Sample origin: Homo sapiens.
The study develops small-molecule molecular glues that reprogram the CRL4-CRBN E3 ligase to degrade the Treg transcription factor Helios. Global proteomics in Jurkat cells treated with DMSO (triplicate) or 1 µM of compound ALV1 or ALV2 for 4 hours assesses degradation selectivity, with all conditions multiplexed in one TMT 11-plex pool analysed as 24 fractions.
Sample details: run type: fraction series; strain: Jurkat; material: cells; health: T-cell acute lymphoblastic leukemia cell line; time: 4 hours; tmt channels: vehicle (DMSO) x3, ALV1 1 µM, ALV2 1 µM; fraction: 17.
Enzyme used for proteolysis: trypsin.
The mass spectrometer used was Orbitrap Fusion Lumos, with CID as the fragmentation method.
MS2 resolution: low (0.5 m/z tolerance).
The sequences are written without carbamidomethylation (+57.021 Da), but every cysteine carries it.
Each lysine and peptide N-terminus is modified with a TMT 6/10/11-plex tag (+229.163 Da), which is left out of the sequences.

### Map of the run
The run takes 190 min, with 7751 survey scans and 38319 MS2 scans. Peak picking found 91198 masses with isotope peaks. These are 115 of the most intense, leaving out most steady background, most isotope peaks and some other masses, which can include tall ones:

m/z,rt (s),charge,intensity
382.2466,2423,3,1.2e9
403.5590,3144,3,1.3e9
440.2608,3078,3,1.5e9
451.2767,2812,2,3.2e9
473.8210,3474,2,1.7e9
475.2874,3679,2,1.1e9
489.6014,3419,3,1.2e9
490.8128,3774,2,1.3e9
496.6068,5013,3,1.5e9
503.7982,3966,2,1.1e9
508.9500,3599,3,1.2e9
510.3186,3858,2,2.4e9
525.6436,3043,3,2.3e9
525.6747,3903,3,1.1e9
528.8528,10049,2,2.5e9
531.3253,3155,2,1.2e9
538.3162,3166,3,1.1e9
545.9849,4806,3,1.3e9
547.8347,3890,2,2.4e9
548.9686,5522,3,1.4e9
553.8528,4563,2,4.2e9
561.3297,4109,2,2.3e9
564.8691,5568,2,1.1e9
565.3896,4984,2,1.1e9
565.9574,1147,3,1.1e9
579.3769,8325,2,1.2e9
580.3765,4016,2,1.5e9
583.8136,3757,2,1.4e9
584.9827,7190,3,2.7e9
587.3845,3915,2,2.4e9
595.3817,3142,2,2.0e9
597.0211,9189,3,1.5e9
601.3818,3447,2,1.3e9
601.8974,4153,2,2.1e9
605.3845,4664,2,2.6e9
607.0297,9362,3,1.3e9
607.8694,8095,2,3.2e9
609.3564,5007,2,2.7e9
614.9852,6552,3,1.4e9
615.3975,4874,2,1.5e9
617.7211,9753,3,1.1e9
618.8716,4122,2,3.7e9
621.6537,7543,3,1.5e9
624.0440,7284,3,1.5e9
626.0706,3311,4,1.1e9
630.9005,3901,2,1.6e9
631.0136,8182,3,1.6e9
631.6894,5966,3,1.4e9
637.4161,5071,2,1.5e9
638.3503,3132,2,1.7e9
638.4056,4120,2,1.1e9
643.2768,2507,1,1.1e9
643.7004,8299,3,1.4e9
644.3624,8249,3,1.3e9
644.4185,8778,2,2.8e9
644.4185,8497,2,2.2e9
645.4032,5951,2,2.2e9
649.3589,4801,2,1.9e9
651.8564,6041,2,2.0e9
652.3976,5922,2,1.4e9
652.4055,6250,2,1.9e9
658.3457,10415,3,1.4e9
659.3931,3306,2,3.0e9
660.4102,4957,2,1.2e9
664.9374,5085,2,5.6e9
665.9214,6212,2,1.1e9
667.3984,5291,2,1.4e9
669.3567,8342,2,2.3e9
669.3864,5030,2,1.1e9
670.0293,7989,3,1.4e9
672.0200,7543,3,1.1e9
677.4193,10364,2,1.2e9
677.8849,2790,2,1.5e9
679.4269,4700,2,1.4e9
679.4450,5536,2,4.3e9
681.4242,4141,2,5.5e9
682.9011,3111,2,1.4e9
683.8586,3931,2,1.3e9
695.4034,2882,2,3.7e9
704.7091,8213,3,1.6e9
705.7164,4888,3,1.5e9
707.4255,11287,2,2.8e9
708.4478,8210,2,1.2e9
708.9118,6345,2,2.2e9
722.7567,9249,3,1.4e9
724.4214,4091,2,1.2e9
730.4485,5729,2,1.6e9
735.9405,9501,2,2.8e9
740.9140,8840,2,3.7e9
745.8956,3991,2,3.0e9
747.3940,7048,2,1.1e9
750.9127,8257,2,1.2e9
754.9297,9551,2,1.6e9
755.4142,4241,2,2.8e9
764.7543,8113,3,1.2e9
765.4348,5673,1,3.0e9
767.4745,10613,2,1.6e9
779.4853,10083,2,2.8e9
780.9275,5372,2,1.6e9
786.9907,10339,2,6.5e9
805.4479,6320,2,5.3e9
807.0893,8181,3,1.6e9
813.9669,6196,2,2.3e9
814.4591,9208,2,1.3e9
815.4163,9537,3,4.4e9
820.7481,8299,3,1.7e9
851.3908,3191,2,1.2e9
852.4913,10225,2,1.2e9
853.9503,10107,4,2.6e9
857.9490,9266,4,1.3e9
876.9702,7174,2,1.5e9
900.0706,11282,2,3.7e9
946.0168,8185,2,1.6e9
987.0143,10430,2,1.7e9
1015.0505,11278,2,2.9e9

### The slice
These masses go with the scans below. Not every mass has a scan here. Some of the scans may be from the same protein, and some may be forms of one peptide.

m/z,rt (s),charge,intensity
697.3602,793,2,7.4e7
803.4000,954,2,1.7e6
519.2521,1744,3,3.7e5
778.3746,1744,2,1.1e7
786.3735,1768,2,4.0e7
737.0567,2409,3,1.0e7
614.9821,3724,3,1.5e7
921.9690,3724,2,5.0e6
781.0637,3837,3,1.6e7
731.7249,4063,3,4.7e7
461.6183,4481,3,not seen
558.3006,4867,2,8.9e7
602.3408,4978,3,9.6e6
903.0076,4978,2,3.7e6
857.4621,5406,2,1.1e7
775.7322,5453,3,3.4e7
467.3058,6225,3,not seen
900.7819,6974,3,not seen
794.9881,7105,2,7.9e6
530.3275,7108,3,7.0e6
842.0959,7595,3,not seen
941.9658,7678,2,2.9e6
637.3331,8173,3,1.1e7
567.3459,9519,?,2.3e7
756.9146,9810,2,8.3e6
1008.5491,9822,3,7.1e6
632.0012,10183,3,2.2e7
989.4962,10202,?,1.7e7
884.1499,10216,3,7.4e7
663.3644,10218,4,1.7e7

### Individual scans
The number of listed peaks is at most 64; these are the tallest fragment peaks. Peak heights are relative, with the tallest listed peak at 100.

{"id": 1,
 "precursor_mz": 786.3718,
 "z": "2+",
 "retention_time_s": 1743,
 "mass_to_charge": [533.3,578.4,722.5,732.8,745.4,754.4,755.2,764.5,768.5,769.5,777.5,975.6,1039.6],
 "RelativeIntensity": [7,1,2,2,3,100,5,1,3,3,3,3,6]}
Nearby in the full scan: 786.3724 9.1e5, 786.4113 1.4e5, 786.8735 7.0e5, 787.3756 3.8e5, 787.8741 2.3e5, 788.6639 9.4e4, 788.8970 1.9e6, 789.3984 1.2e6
What it could be:
* STDTSCQM(ox)AGLR	0.60
Matched peaks: 533.3 [b3] | 777.5 [precursor-H2O^2] | 1039.6 [y9]

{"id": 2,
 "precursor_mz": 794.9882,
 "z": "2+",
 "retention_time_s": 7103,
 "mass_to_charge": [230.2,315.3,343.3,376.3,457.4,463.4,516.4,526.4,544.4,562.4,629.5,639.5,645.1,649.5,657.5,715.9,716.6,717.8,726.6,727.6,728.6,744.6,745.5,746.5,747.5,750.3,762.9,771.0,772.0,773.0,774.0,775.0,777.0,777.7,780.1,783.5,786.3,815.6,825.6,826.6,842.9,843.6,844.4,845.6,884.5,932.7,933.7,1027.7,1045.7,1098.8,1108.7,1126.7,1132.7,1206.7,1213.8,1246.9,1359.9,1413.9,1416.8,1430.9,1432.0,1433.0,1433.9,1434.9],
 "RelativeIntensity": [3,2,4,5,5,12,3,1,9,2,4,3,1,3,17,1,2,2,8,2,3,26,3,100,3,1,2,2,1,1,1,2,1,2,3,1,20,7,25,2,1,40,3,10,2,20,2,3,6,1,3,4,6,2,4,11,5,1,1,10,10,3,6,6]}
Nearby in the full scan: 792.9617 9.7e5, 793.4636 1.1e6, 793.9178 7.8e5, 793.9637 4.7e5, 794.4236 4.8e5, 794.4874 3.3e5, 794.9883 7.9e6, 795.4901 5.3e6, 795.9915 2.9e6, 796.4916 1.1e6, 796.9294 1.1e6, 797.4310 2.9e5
What it could be:
* LNSLSVPSVSK	0.99
Matched peaks: 315.3 [a1] | 343.3 [b1] | 376.3 [y1] | 457.4 [b2] | 463.4 [y2] | 516.4 [a3] | 544.4 [b3] | 562.4 [y3] | 629.5 [a4] | 639.5 [b4-H2O] | 649.5 [y4] | 657.5 [b4] | 726.6 [b5-H2O] | 728.6 [y5-H2O] | 744.6 [b5] | 745.5 [b5 M+1] | 746.5 [y5] | 747.5 [y5 M+1] | 786.3 [precursor-H2O^2] | 815.6 [a6] | 825.6 [b6-H2O] | 843.6 [b6] | 844.4 [b6 M+1] | 845.6 [y6] | 932.7 [y7] | 933.7 [y7 M+1] | 1045.7 [y8] | 1108.7 [b9-H2O] | 1126.7 [b9] | 1132.7 [y9] | 1213.8 [b10] | 1246.9 [y10]

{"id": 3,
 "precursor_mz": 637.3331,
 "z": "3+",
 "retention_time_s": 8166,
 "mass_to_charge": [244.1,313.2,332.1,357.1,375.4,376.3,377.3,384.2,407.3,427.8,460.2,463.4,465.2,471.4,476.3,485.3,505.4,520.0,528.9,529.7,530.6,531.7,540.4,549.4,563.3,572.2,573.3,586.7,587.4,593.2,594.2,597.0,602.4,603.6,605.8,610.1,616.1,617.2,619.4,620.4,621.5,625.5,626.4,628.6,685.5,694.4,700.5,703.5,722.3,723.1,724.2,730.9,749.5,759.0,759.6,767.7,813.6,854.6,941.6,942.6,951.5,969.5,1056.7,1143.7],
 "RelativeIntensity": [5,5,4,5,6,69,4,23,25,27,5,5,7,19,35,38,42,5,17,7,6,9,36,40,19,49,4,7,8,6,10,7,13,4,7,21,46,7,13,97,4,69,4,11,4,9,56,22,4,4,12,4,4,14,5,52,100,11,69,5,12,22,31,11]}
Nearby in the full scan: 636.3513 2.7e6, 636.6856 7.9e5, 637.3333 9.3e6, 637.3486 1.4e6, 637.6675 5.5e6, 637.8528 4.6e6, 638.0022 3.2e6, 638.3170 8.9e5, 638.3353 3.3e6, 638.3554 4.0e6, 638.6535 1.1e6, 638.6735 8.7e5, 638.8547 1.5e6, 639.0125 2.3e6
What it could be:
* LEDLLQDSM(ox)DEK	0.99
Matched peaks: 376.3 [y1] | 377.3 [y1 M+1] | 384.2 [y4^2] | 427.8 [y5^2] | 471.4 [b6^2] | 485.3 [y6^2] | 505.4 [y2] | 520.0 [b7-H2O^2] | 528.9 [b7^2] | 549.4 [y7^2] | 563.3 [b8-H2O^2] | 572.2 [b8^2] | 587.4 [b3] | 597.0 [y8-H2O^2] | 602.4 [y3-H2O] | 603.6 [y3-H2O M+1] | 605.8 [y8^2] | 620.4 [y3] | 621.5 [y3 M+1] | 694.4 [b10-H2O^2] | 700.5 [b4] | 703.5 [b10^2] | 749.5 [y4-H2O] | 759.0 [b11-H2O^2] | 767.7 [y4 or b11^2] | 813.6 [b5] | 854.6 [y5] | 941.6 [b6] | 942.6 [b6 M+1] | 951.5 [y6-H2O] | 969.5 [y6] | 1056.7 [b7] | 1143.7 [b8]

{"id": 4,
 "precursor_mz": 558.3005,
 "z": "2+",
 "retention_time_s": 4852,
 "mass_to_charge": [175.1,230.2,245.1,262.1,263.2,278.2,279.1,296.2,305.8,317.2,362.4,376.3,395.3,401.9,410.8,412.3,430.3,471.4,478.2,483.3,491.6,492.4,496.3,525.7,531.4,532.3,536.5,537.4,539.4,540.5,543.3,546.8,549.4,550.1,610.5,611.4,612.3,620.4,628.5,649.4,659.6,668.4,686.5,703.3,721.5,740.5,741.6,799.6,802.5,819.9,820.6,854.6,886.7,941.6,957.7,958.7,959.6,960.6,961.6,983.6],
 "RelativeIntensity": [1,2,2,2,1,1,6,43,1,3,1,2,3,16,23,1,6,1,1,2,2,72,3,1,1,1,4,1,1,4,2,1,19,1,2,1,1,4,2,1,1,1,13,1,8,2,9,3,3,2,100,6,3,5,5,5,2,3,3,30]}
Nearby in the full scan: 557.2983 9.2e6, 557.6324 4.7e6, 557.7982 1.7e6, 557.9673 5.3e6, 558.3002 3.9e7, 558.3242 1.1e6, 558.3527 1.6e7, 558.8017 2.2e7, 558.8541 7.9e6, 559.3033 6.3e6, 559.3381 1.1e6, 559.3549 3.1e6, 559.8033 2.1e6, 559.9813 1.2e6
What it could be:
* AFTATVYN	0.99
Matched peaks: 279.1 [y2-NH3] | 296.2 [y2] | 395.3 [y3] | 430.3 [b2-H2O] | 496.3 [y4] | 620.4 [b4] | 721.5 [b5] | 802.5 [b6-H2O] | 820.6 [b6] | 983.6 [b7]

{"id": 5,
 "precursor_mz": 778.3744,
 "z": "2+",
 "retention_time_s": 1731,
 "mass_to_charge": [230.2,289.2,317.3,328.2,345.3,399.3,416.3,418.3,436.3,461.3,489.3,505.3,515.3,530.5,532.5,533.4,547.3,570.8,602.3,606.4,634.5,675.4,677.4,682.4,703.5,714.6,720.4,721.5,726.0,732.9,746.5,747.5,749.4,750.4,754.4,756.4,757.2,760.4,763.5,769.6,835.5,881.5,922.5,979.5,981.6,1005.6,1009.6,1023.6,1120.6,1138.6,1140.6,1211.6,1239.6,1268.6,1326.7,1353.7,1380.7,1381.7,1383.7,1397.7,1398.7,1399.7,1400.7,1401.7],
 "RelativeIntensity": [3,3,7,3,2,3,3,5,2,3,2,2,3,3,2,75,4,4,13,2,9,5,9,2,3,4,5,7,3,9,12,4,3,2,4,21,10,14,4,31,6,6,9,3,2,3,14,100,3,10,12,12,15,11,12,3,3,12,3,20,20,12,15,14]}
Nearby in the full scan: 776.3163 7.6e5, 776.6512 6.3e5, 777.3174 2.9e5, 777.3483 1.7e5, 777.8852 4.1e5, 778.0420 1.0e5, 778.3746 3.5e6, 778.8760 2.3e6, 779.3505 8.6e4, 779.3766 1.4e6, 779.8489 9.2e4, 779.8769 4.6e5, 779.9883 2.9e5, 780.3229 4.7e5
What it could be:
* STDTSCQMAGLR	0.99
Matched peaks: 289.2 [a1] | 317.3 [b1] | 328.2 [y3-NH3] | 345.3 [y3] | 399.3 [y4-NH3] | 416.3 [y4] | 418.3 [b2] | 505.3 [a3] | 515.3 [b3-H2O] | 533.4 [b3] | 547.3 [y5] | 606.4 [a4] | 634.5 [b4] | 675.4 [y6] | 703.5 [b5-H2O] | 721.5 [b5] | 769.6 [precursor-H2O^2] | 835.5 [y7] | 881.5 [b6] | 922.5 [y8] | 981.6 [a7] | 1005.6 [y9-H2O] | 1009.6 [b7] | 1023.6 [y9] | 1120.6 [y10-H2O] | 1138.6 [y10] | 1140.6 [b8] | 1211.6 [b9] | 1239.6 [y11] | 1268.6 [b10] | 1353.7 [a11] | 1381.7 [b11]

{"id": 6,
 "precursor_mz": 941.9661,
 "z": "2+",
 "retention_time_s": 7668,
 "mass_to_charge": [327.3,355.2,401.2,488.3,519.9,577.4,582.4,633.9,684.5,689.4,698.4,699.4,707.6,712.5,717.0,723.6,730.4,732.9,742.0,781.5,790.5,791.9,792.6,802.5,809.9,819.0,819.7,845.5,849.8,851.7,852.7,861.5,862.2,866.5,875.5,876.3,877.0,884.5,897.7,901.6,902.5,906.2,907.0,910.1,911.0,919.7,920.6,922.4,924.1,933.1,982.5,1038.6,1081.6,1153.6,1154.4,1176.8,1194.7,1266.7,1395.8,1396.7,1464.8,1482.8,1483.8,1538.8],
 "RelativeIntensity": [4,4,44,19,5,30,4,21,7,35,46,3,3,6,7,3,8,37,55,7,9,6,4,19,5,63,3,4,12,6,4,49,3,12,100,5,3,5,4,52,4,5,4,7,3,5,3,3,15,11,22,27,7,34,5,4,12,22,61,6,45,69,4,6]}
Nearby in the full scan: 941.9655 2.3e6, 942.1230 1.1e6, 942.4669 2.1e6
What it could be:
* DTQDIVHDLESPGID	0.99
Matched peaks: 401.2 [y4] | 488.3 [y5] | 577.4 [b8^2] | 633.9 [b9^2] | 689.4 [b4] | 698.4 [b10^2] | 712.5 [y7-H2O] | 730.4 [y7] | 742.0 [b11^2] | 790.5 [b12^2] | 802.5 [b5] | 819.0 [b13^2] | 845.5 [y8] | 866.5 [b14-H2O^2] | 875.5 [b14^2] | 884.5 [b6-NH3] | 901.6 [b6] | 902.5 [b6 M+1] | 933.1 [precursor-H2O^2] | 982.5 [y9] | 1038.6 [b7] | 1081.6 [y10] | 1153.6 [b8] | 1176.8 [y11-H2O] | 1194.7 [y11] | 1266.7 [b9] | 1395.8 [b10] | 1396.7 [b10 M+1] | 1464.8 [b11-H2O] | 1482.8 [b11] | 1483.8 [b11 M+1] | 1538.8 [y14]

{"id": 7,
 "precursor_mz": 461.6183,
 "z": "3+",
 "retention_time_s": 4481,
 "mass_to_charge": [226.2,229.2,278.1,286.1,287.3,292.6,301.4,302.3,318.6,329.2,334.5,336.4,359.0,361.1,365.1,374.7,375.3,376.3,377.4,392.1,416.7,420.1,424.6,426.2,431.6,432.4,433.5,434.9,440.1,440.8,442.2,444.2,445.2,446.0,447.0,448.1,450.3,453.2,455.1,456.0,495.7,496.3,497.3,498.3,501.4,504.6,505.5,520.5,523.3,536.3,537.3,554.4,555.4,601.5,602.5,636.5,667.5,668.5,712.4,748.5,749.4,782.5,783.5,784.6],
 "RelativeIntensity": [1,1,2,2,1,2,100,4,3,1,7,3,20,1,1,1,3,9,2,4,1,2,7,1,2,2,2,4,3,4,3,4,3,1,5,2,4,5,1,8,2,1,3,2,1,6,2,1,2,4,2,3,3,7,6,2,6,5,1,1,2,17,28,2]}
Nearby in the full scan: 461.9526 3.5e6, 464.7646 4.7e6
What it could be:
* GPLGIDPQK	0.99
Matched peaks: 301.4 [y3^2] | 359.0 [y4^2] | 376.3 [y1] | 377.4 [y1 M+1] | 497.3 [b3] | 554.4 [b4] | 601.5 [y3] | 667.5 [b5] | 782.5 [b6]

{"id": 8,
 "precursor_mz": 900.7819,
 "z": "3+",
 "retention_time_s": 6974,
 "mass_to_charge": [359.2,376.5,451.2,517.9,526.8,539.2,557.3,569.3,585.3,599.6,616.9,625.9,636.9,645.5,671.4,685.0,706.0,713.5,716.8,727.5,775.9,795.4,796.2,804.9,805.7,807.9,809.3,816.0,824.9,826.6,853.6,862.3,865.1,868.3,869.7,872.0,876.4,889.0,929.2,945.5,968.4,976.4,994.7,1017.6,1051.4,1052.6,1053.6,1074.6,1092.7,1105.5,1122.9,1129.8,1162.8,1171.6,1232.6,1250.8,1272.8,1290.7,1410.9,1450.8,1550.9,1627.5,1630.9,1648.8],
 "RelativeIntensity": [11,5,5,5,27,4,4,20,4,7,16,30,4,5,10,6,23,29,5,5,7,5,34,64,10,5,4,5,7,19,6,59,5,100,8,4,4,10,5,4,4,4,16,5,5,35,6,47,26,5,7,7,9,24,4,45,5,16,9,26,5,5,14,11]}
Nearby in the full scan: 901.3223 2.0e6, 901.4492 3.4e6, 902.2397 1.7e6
What it could be:
* QLQQS(ph)PTPTCPTPELGSPLPSR	0.95
Matched peaks: 359.2 [y3] | 526.8 [y10^2] | 569.3 [y5] | 599.6 [b3] | 616.9 [y12-H2O^2] | 625.9 [y12^2] | 706.0 [y13^2] | 713.5 [y7] | 727.5 [b4] | 775.9 [b12-H3PO4^2] | 796.2 [y15-H2O^2] | 804.9 [y15^2] | 816.0 [b12-H2O^2] | 826.6 [y8] | 868.3 [precursor-H3PO4^3] | 876.4 [b5-H2O] | 889.0 [b14-H3PO4^2] | 929.2 [b14-H2O^2] | 945.5 [b15-H3PO4^2] | 994.7 [b15^2 or b7-H3PO4] | 1017.6 [b17-H3PO4^2] | 1052.6 [y10] | 1053.6 [y10 M+1] | 1074.6 [b7-H2O] | 1092.7 [b7] | 1162.8 [b19-H2O^2] | 1171.6 [b8-H2O or b19^2] | 1250.8 [y12] | 1272.8 [b9-H2O] | 1290.7 [b9] | 1410.9 [y13] | 1450.8 [b10] | 1550.9 [b12-H3PO4] | 1630.9 [b12-H2O] | 1648.8 [b12]

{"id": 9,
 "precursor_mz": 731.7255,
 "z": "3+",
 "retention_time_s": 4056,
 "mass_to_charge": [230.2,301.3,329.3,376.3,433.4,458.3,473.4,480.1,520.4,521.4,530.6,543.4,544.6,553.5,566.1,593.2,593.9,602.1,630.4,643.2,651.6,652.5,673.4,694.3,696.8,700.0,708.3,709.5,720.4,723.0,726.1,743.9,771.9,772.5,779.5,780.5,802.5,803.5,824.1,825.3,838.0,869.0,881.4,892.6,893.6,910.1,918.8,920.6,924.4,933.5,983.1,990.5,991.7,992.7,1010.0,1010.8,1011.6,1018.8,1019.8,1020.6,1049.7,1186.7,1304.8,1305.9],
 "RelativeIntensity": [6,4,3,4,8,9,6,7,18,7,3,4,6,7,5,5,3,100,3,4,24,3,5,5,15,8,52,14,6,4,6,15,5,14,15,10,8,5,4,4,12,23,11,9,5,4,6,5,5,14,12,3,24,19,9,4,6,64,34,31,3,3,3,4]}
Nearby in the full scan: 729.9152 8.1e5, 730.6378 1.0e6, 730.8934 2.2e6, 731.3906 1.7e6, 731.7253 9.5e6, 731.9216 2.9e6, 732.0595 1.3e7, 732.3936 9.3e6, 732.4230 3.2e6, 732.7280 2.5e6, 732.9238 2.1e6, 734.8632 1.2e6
What it could be:
* VESQEREDVLAGMSGK	0.99
Matched peaks: 301.3 [a1] | 329.3 [b1] | 376.3 [y1] | 433.4 [y2] | 458.3 [b2] | 520.4 [y3] | 521.4 [y3 M+1] | 602.1 [b8^2] | 651.6 [b9^2 or y4] | 673.4 [b4] | 696.8 [y11^2] | 708.3 [y5 or b10^2] | 743.9 [b11^2] | 771.9 [b12^2] | 779.5 [y6] | 780.5 [y6 M+1] | 802.5 [b5] | 803.5 [b5 M+1] | 881.4 [b14^2] | 892.6 [y7] | 893.6 [y7 M+1] | 991.7 [y8]

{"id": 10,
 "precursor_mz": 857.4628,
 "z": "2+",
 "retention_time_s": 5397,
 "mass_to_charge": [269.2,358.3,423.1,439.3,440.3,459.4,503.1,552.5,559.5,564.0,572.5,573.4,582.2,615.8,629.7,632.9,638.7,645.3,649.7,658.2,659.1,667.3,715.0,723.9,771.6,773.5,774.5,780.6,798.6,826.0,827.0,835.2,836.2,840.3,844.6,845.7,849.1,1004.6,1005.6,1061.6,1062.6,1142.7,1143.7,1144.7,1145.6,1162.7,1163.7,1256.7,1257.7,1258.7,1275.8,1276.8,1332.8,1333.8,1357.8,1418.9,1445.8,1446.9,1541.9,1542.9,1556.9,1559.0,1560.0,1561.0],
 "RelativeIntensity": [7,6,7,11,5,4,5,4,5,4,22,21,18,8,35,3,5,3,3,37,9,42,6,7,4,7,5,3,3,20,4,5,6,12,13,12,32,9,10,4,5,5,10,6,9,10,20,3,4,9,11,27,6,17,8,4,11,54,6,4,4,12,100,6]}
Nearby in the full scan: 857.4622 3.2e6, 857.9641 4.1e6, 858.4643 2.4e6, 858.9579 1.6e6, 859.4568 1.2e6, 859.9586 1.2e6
What it could be:
* QTISNACGTIGLIH	0.99
Matched peaks: 269.2 [y2] | 358.3 [b1] | 439.3 [y4] | 459.4 [b2] | 552.5 [y5] | 572.5 [b3] | 773.5 [b5] | 844.6 [b6] | 1004.6 [b7] | 1061.6 [b8] | 1142.7 [y11] | 1145.6 [b9-NH3] | 1162.7 [b9] | 1257.7 [b10-H2O] | 1258.7 [b10-NH3] | 1275.8 [b10] | 1332.8 [b11] | 1445.8 [b12] | 1541.9 [b13-NH3] | 1542.9 [b13-NH3 M+1] | 1559.0 [b13]

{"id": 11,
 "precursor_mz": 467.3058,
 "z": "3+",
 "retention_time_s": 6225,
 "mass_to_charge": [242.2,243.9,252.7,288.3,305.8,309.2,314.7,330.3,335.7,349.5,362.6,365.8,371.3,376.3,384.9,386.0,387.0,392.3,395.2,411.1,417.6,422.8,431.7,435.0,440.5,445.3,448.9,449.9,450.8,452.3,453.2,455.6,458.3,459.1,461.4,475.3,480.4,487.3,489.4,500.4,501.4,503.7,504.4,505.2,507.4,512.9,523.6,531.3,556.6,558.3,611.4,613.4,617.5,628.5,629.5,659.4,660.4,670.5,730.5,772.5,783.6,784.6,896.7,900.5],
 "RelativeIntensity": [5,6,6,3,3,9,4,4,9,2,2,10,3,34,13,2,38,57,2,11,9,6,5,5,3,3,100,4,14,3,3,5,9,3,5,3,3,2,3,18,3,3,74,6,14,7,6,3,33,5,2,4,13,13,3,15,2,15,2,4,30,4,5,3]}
What it could be:
* AQLQLLQK	0.95
Matched peaks: 309.2 [y3^2] | 335.7 [b4^2] | 365.8 [y4^2] | 376.3 [y1] | 392.3 [b5^2] | 448.9 [b6^2] | 487.3 [y2-NH3] | 504.4 [y2] | 505.2 [y2 M+1] | 512.9 [b7^2] | 617.5 [y3] | 670.5 [b4] | 730.5 [y4] | 783.6 [b5] | 784.6 [b5 M+1] | 896.7 [b6]

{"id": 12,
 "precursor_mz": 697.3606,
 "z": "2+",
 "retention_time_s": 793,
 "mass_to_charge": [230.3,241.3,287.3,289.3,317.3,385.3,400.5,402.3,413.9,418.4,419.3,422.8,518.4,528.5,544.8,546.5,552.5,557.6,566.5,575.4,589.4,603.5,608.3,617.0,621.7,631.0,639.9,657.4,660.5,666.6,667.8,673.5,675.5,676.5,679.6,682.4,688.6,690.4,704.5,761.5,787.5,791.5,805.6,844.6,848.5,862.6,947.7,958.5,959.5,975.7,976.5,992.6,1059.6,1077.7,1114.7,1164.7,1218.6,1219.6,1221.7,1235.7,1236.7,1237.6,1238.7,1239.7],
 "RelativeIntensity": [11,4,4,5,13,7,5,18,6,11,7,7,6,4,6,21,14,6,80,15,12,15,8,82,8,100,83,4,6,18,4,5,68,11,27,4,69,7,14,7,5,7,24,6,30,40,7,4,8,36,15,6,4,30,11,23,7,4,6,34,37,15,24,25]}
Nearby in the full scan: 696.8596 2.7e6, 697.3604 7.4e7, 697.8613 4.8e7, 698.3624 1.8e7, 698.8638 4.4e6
What it could be:
* STQGTTGIRED	0.99
Matched peaks: 289.3 [a1] | 317.3 [b1] | 400.5 [b2-H2O] | 402.3 [y3-NH3] | 418.4 [b2] | 419.3 [y3] | 518.4 [a3] | 528.5 [b3-H2O] | 546.5 [b3] | 566.5 [b9^2] | 575.4 [a4] | 589.4 [y5] | 603.5 [b4] | 631.0 [b10^2] | 673.5 [y6-NH3] | 688.6 [precursor-H2O^2] | 690.4 [y6] | 704.5 [b5] | 787.5 [b6-H2O] | 791.5 [y7] | 805.6 [b6] | 844.6 [b7-H2O] | 848.5 [y8] | 862.6 [b7] | 947.7 [a8] | 959.5 [y9-NH3] | 975.7 [b8] | 1059.6 [y10-H2O] | 1077.7 [y10] | 1114.7 [b9-NH3]

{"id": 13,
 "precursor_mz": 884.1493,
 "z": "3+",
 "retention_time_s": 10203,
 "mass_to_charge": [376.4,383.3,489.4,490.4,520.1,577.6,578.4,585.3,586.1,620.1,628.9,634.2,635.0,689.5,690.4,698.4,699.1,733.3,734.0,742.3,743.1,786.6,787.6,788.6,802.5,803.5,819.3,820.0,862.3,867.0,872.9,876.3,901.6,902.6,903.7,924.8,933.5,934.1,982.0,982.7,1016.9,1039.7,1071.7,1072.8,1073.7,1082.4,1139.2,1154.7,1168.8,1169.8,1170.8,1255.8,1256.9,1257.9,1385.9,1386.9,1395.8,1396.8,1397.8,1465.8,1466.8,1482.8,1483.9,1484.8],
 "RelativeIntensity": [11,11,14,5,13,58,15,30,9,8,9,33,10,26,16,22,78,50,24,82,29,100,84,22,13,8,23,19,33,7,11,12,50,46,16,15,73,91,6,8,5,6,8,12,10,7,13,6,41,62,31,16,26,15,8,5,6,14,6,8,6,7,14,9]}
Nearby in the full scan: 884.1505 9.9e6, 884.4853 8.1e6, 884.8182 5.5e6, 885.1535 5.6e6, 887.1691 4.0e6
Relative to scan 6, this peptide measures about 767.51 Da heavier. The peaks in common include scan 6's b5, b8^2, b9^2, b10, b10^2, b11, b11^2 and b13^2. Shifted by that mass: that scan's y4 to 1168.8 (y9 here), y5 to 1255.8 (y10 here).
What it could be:
* DTQDIVHDLESPGIDPSIIK	0.99
Matched peaks: 376.4 [y1] | 489.4 [y2] | 490.4 [y2 M+1] | 520.1 [b7^2] | 577.6 [b8^2] | 628.9 [y10^2] | 634.2 [b9^2] | 689.5 [y4 or b4] | 698.4 [b10^2] | 742.3 [b11^2] | 786.6 [y5] | 802.5 [b5] | 803.5 [b5 M+1] | 819.3 [b13^2] | 901.6 [y6 or b6] | 933.5 [b15^2] | 1071.7 [y8] | 1072.8 [b18-H2O^2] | 1168.8 [y9] | 1255.8 [y10] | 1395.8 [b10] | 1465.8 [b11-NH3] | 1466.8 [b11-NH3 M+1] | 1482.8 [b11]

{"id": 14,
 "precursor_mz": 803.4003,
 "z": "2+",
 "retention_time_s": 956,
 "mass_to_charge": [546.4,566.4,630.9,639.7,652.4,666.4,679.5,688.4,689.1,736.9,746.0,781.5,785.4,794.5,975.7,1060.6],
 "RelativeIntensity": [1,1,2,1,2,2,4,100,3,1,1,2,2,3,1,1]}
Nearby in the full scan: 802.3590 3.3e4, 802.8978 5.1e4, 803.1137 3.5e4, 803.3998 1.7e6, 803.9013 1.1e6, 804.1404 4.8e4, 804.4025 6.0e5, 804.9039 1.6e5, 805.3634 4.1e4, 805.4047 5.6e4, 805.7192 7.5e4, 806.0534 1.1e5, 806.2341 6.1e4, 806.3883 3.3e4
What it could be:
* STQGTTGIREDPD	0.80
Matched peaks: 679.5 [b11-H2O^2] | 688.4 [b11^2] | 794.5 [precursor-H2O^2]

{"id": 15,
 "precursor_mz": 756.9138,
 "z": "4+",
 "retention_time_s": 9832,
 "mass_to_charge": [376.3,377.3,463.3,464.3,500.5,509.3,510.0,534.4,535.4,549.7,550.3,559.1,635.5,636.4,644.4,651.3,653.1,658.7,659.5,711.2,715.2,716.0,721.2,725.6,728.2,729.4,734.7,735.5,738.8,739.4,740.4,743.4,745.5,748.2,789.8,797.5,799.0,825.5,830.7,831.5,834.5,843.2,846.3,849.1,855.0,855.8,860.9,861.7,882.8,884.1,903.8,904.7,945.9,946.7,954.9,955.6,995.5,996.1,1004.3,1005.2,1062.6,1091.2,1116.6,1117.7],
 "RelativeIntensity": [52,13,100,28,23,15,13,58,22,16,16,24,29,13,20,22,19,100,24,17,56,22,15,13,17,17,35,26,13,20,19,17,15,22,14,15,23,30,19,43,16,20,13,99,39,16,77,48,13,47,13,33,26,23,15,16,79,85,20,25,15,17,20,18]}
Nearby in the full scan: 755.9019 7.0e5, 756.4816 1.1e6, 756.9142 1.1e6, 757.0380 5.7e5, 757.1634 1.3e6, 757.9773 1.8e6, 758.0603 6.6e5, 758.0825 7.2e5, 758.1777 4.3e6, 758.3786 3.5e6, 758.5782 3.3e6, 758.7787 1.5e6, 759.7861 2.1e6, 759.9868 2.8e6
What it could be:
* LQESTQTVQALQYSTVDGPLTASK isolated at M+1	0.90
Matched peaks: 376.3 [y1] | 377.3 [y1 M+1] | 463.3 [y2] | 464.3 [y2 M+1] | 534.4 [y3] | 535.4 [y3 M+1] | 559.1 [y9^2 or b8^2] | 635.5 [y4] | 636.4 [y4 M+1] | 653.1 [y11^2] | 734.7 [y12^2] | 855.0 [y14^2] | 860.9 [b13^2] | 954.9 [y16^2 or b15^2] | 1004.3 [y17^2 or b16^2] | 1116.6 [y9 or b8]

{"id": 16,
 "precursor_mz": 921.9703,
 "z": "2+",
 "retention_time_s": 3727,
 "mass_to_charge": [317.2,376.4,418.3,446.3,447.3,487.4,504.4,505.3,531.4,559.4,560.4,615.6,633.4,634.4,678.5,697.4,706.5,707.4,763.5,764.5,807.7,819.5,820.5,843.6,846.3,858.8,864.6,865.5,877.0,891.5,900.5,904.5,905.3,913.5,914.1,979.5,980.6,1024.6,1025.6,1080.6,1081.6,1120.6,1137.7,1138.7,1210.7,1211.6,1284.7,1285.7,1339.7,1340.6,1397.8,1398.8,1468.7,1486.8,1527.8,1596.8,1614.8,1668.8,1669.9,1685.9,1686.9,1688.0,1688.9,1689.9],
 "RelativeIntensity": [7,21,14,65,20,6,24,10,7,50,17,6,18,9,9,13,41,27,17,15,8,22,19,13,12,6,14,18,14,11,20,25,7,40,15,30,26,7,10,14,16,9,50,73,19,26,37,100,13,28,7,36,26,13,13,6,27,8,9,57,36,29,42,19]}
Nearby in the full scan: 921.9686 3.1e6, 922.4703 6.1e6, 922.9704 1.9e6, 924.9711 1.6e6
What it could be:
* SEIFGTCGEEQK	0.99
Matched peaks: 317.2 [b1] | 376.4 [y1] | 418.3 [a2] | 446.3 [b2] | 447.3 [b2 M+1] | 487.4 [y2-NH3] | 504.4 [y2] | 505.3 [y2 M+1] | 531.4 [a3] | 559.4 [b3] | 560.4 [b3 M+1] | 615.6 [y3-H2O] | 633.4 [y3] | 634.4 [y3 M+1] | 678.5 [a4] | 706.5 [b4] | 763.5 [b5] | 819.5 [y5] | 864.6 [b6] | 979.5 [y6] | 1024.6 [b7] | 1080.6 [y7] | 1081.6 [b8] | 1120.6 [y8-NH3] | 1137.7 [y8] | 1210.7 [b9] | 1284.7 [y9] | 1339.7 [b10] | 1397.8 [y10]

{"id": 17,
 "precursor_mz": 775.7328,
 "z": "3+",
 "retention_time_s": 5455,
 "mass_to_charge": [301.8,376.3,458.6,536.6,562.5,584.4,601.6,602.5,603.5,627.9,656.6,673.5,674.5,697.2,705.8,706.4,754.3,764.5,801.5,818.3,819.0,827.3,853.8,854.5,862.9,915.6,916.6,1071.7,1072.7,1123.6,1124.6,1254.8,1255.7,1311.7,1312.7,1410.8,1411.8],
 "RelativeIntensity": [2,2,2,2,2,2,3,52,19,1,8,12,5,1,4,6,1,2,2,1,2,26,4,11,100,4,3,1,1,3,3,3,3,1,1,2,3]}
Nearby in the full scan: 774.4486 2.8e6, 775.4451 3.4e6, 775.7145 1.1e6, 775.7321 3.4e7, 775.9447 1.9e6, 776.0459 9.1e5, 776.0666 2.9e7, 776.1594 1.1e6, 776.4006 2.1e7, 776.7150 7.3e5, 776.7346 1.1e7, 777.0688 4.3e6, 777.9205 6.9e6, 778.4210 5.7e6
What it could be:
* GALDTTDGYMGVNQAPEK	0.90
Matched peaks: 301.8 [y3^2] | 376.3 [y1] | 562.5 [b9^2] | 602.5 [y3] | 603.5 [y3 M+1] | 673.5 [y4] | 705.8 [b12^2] | 801.5 [y5] | 827.3 [b14^2] | 915.6 [y6] | 916.6 [y6 M+1] | 1071.7 [y8] | 1123.6 [b9] | 1254.8 [b10] | 1311.7 [b11] | 1410.8 [b12]

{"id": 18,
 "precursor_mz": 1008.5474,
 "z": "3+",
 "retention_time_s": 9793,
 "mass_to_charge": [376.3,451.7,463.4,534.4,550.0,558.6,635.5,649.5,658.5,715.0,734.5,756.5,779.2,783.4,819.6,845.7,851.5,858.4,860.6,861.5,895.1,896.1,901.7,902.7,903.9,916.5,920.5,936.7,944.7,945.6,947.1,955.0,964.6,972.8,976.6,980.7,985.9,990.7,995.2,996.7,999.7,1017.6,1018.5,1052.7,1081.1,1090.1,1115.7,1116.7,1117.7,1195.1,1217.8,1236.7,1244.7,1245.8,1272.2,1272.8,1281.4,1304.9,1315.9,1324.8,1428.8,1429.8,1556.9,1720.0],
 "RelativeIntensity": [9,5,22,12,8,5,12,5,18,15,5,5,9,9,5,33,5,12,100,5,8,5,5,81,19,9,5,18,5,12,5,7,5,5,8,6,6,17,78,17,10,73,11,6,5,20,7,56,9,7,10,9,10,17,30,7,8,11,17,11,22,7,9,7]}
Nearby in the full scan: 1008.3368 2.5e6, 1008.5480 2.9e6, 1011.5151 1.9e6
What it could be:
* LQESTQTVQALQYSTVDGPLTASK	0.99
Matched peaks: 376.3 [y1] | 463.4 [y2] | 534.4 [y3] | 635.5 [y4] | 658.5 [b10^2] | 715.0 [b11^2] | 734.5 [y12^2] | 779.2 [b12^2] | 845.7 [y6] | 851.5 [b13-H2O^2] | 860.6 [b13^2] | 895.1 [b14-H2O^2] | 902.7 [y7] | 903.9 [b14^2] | 916.5 [b6] | 945.6 [b15-H2O^2 or y16-H2O^2] | 995.2 [b16-H2O^2 or y17-H2O^2] | 999.7 [b7-H2O or y8-H2O] | 1017.6 [y8 or b7] | 1052.7 [b17-H2O^2] | 1081.1 [b18-H2O^2] | 1090.1 [b18^2] | 1116.7 [y9 or b8] | 1195.1 [b20^2] | 1217.8 [y10] | 1236.7 [b21-H2O^2] | 1244.7 [b9] | 1245.8 [b21^2] | 1272.2 [b22-H2O^2] | 1281.4 [b22^2] | 1304.9 [y11] | 1315.9 [b10 or b23-H2O^2] | 1324.8 [b23^2] | 1428.8 [b11] | 1429.8 [b11 M+1] | 1556.9 [b12] | 1720.0 [b13]

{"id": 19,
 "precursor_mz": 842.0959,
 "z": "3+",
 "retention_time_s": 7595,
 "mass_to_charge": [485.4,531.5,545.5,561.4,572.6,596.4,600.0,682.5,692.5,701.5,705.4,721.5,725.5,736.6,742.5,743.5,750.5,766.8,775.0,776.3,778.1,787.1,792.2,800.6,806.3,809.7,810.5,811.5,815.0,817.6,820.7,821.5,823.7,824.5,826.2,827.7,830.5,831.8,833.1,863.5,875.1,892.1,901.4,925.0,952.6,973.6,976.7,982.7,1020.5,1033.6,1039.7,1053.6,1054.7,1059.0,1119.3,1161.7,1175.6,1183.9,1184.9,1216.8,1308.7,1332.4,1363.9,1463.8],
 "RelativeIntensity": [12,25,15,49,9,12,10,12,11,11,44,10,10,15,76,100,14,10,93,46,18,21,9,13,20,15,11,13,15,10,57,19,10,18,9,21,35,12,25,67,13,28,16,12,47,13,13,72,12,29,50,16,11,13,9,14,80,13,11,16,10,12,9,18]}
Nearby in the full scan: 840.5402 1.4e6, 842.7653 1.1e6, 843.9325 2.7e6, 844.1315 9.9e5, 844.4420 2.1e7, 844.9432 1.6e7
What it could be:
* AAQLEPITYM(ox)QGLSACEQIR	0.99
Matched peaks: 545.5 [y4] | 596.4 [b4-NH3] | 682.5 [b10^2] | 705.4 [y5] | 736.6 [y12^2] | 742.5 [b5] | 775.0 [b12^2] | 776.3 [y6] | 787.1 [y13^2] | 811.5 [a6] | 863.5 [y7] | 875.1 [b14^2] | 892.1 [y15^2] | 952.6 [b7] | 976.7 [y8] | 1033.6 [y9] | 1053.6 [b8] | 1054.7 [b8 M+1] | 1119.3 [b18^2] | 1161.7 [y10] | 1175.6 [b19^2] | 1216.8 [b9] | 1308.7 [y11] | 1363.9 [b10]

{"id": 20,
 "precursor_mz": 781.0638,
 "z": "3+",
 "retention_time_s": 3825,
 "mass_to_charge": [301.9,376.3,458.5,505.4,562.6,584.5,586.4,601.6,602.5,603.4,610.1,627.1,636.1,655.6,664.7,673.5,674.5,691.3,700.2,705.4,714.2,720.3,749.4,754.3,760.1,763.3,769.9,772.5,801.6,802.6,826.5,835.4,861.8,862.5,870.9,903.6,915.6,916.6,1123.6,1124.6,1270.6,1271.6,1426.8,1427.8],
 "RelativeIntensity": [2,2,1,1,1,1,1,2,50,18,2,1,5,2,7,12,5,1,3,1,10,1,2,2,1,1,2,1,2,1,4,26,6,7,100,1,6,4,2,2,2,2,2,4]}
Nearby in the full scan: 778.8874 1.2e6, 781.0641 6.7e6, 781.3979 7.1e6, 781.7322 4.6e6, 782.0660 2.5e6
Relative to scan 17, the neutral mass is about 15.99 Da heavier. The peaks in common include scan 17's b9, y1, y3, y3^2, y4, y5 and y6. Moved by the same mass, divided by the ion's charge: scan 17's b10 to 1270.6, b12 to 1426.8, b12^2 to 714.2, b14^2 to 835.4.
What it could be:
* GALDTTDGYM(ox)GVNQAPEK	0.99
Matched peaks: 301.9 [y3^2] | 376.3 [y1] | 505.4 [y2] | 586.4 [b4] | 602.5 [y3] | 603.4 [y3 M+1] | 636.1 [b10^2] | 664.7 [b11^2] | 673.5 [y4] | 674.5 [y4 M+1] | 714.2 [b12^2] | 801.6 [y5] | 802.6 [y5 M+1] | 835.4 [b14^2] | 870.9 [b15^2] | 915.6 [y6] | 916.6 [y6 M+1] | 1123.6 [b9] | 1270.6 [b10] | 1426.8 [b12]

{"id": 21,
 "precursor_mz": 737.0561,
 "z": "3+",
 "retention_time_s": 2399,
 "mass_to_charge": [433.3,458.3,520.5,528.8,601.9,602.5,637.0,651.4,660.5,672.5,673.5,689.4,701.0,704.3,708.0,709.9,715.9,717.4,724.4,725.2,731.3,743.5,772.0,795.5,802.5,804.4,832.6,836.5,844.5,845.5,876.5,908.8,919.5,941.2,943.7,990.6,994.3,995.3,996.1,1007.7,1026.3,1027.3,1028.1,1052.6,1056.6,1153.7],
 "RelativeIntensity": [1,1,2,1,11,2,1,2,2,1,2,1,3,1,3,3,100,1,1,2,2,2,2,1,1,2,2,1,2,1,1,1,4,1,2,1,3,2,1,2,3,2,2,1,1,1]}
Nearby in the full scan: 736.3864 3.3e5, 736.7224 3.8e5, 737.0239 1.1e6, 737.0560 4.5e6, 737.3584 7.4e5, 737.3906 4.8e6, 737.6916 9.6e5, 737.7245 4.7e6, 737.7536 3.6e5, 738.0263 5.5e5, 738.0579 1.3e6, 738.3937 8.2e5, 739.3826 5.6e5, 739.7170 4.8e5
What it could be:
* VESQEREDVLAGM(ox)SGK	0.99
Matched peaks: 601.9 [b8^2] | 651.4 [b9^2] | 708.0 [b10^2] | 731.3 [precursor-H2O^3] | 1007.7 [y8]

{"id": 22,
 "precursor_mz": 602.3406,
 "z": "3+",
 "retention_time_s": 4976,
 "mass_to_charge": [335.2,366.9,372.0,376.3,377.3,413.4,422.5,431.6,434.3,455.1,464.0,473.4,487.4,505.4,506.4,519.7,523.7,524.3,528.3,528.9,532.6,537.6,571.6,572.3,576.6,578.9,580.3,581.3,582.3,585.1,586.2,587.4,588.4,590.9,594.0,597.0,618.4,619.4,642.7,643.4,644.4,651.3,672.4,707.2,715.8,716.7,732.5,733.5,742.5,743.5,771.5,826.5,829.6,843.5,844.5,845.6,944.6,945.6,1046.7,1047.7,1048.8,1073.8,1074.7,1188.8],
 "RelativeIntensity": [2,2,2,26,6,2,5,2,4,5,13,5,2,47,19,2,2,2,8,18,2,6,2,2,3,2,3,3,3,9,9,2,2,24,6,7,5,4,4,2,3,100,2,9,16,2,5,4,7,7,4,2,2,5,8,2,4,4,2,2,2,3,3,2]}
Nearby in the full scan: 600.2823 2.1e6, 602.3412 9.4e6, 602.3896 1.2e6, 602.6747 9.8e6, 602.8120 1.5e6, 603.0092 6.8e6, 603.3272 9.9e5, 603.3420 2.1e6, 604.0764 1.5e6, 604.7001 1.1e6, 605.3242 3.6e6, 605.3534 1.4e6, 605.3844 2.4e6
What it could be:
* GLENVTTENLEK	0.99
Matched peaks: 376.3 [y1] | 377.3 [y1 M+1] | 464.0 [b7-H2O^2] | 487.4 [y2-H2O] | 505.4 [y2] | 506.4 [y2 M+1] | 528.3 [b8-H2O^2] | 618.4 [y3] | 643.4 [b4] | 651.3 [b10^2] | 715.8 [b11^2] | 732.5 [y4] | 742.5 [b5] | 826.5 [b6-NH3] | 844.5 [y5-NH3] | 845.6 [y5-NH3 M+1] | 944.6 [b7]

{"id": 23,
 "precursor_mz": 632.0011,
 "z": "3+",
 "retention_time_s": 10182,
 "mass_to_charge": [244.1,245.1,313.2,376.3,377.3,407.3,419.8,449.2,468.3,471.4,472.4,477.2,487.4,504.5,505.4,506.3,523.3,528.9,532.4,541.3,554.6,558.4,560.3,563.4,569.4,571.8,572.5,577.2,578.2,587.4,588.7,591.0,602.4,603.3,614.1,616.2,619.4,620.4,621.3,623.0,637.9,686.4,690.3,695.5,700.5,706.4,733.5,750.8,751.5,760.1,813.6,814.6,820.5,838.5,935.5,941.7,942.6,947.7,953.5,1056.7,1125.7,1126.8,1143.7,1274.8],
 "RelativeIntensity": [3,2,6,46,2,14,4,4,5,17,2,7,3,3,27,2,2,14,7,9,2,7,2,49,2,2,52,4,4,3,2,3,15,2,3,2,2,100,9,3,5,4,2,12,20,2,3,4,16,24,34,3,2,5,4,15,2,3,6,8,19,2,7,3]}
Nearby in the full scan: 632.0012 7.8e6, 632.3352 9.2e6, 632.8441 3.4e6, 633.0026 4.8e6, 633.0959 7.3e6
Compared with scan 3, this peptide measures about 16.00 Da lighter. Recurring here: scan 3's b6^2, b7, b7^2, b8, b8^2, y1, y2 and y3. Moved by the same mass, divided by the ion's charge: that scan's b10^2 to 695.5, y5 to 838.5, y5^2 to 419.8, y6 to 953.5, y6^2 to 477.2.
What it could be:
* LEDLLQDSMDEK	0.99
Matched peaks: 376.3 [y1] | 377.3 [y1 M+1] | 407.3 [b5^2] | 419.8 [y5^2] | 468.3 [y6-H2O^2] | 471.4 [b6^2] | 477.2 [y6^2] | 487.4 [y2-H2O] | 505.4 [y2] | 506.3 [y2 M+1] | 528.9 [b7^2] | 532.4 [y7-H2O^2] | 541.3 [y7^2] | 563.4 [b8-H2O^2] | 572.5 [b8^2] | 587.4 [b3] | 602.4 [y3-H2O] | 603.3 [y3-H2O M+1] | 620.4 [y3] | 621.3 [y3 M+1] | 637.9 [b9^2] | 695.5 [b10^2] | 700.5 [b4] | 733.5 [y4-H2O] | 751.5 [y4] | 760.1 [b11^2] | 813.6 [b5] | 814.6 [b5 M+1] | 820.5 [y5-H2O] | 838.5 [y5] | 935.5 [y6-H2O] | 941.7 [b6] | 942.6 [b6 M+1] | 953.5 [y6] | 1056.7 [b7] | 1125.7 [b8-H2O] | 1126.8 [b8-H2O M+1] | 1143.7 [b8] | 1274.8 [b9]

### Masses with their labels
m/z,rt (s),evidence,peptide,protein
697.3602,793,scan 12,STQGTTGIRED,SH2D1A
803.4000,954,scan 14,STQGTTGIREDPD (uncertain),"SH2D1A, if the peptide is right"
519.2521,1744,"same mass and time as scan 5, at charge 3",STDTSCQMAGLR,SPC25
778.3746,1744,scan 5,STDTSCQMAGLR,SPC25
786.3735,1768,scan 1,STDTSCQM(ox)AGLR (uncertain),"SPC25, if the peptide is right"
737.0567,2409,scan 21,VESQEREDVLAGM(ox)SGK,TOP2B
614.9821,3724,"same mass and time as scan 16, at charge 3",SEIFGTCGEEQK,MACF1
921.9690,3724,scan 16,SEIFGTCGEEQK,MACF1
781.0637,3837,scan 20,GALDTTDGYM(ox)GVNQAPEK,MACF1
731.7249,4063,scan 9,VESQEREDVLAGMSGK,TOP2B
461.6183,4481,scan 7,GPLGIDPQK,CDC42BPA
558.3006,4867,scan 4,AFTATVYN,SPC25
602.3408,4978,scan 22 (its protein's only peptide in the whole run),GLENVTTENLEK,JRKL (rests on one peptide)
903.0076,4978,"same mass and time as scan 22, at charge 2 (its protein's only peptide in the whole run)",GLENVTTENLEK,JRKL (rests on one peptide)
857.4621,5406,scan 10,QTISNACGTIGLIH,UCHL3
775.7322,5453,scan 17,GALDTTDGYMGVNQAPEK,MACF1
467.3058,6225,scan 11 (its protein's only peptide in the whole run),AQLQLLQK,GOLGA3 (rests on one peptide)
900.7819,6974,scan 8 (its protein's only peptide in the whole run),QLQQS(ph)PTPTCPTPELGSPLPSR,CDAN1 (rests on one peptide)
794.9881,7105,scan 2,LNSLSVPSVSK,CAMLG
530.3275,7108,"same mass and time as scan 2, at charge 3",LNSLSVPSVSK,CAMLG
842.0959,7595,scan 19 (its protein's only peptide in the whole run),AAQLEPITYM(ox)QGLSACEQIR,RHOF (rests on one peptide)
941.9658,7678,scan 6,DTQDIVHDLESPGID,MACF1
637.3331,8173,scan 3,LEDLLQDSM(ox)DEK,MACF1
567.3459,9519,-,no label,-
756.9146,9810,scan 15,LQESTQTVQALQYSTVDGPLTASK isolated at M+1,CDC42BPA
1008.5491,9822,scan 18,LQESTQTVQALQYSTVDGPLTASK,CDC42BPA
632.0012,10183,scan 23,LEDLLQDSMDEK,MACF1
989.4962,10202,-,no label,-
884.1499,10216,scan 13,DTQDIVHDLESPGIDPSIIK,MACF1
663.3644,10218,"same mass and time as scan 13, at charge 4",DTQDIVHDLESPGIDPSIIK,MACF1

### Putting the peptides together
- Scans 3, 6, 13, 16, 17, 20 and 23: 5 peptides of Microtubule-actin cross-linking factor 1, isoforms 1/2/3/4/5 (MACF1, Q9UPN3). These scans cover residues 824-835, 3787-3804, 5736-5747 and 6022-6041 of its 7388 residues.
- Scans 4 and 5: 2 peptides of Kinetochore protein Spc25 (SPC25, Q9HBM1). These scans cover residues 22-33 and 217-224 of its 224 residues. Scan 1 may belong here too.
- Scans 7, 15 and 18: 2 peptides of Serine/threonine-protein kinase MRCK alpha (CDC42BPA, Q5VT25). These scans cover residues 462-485 and 1071-1079 of its 1732 residues.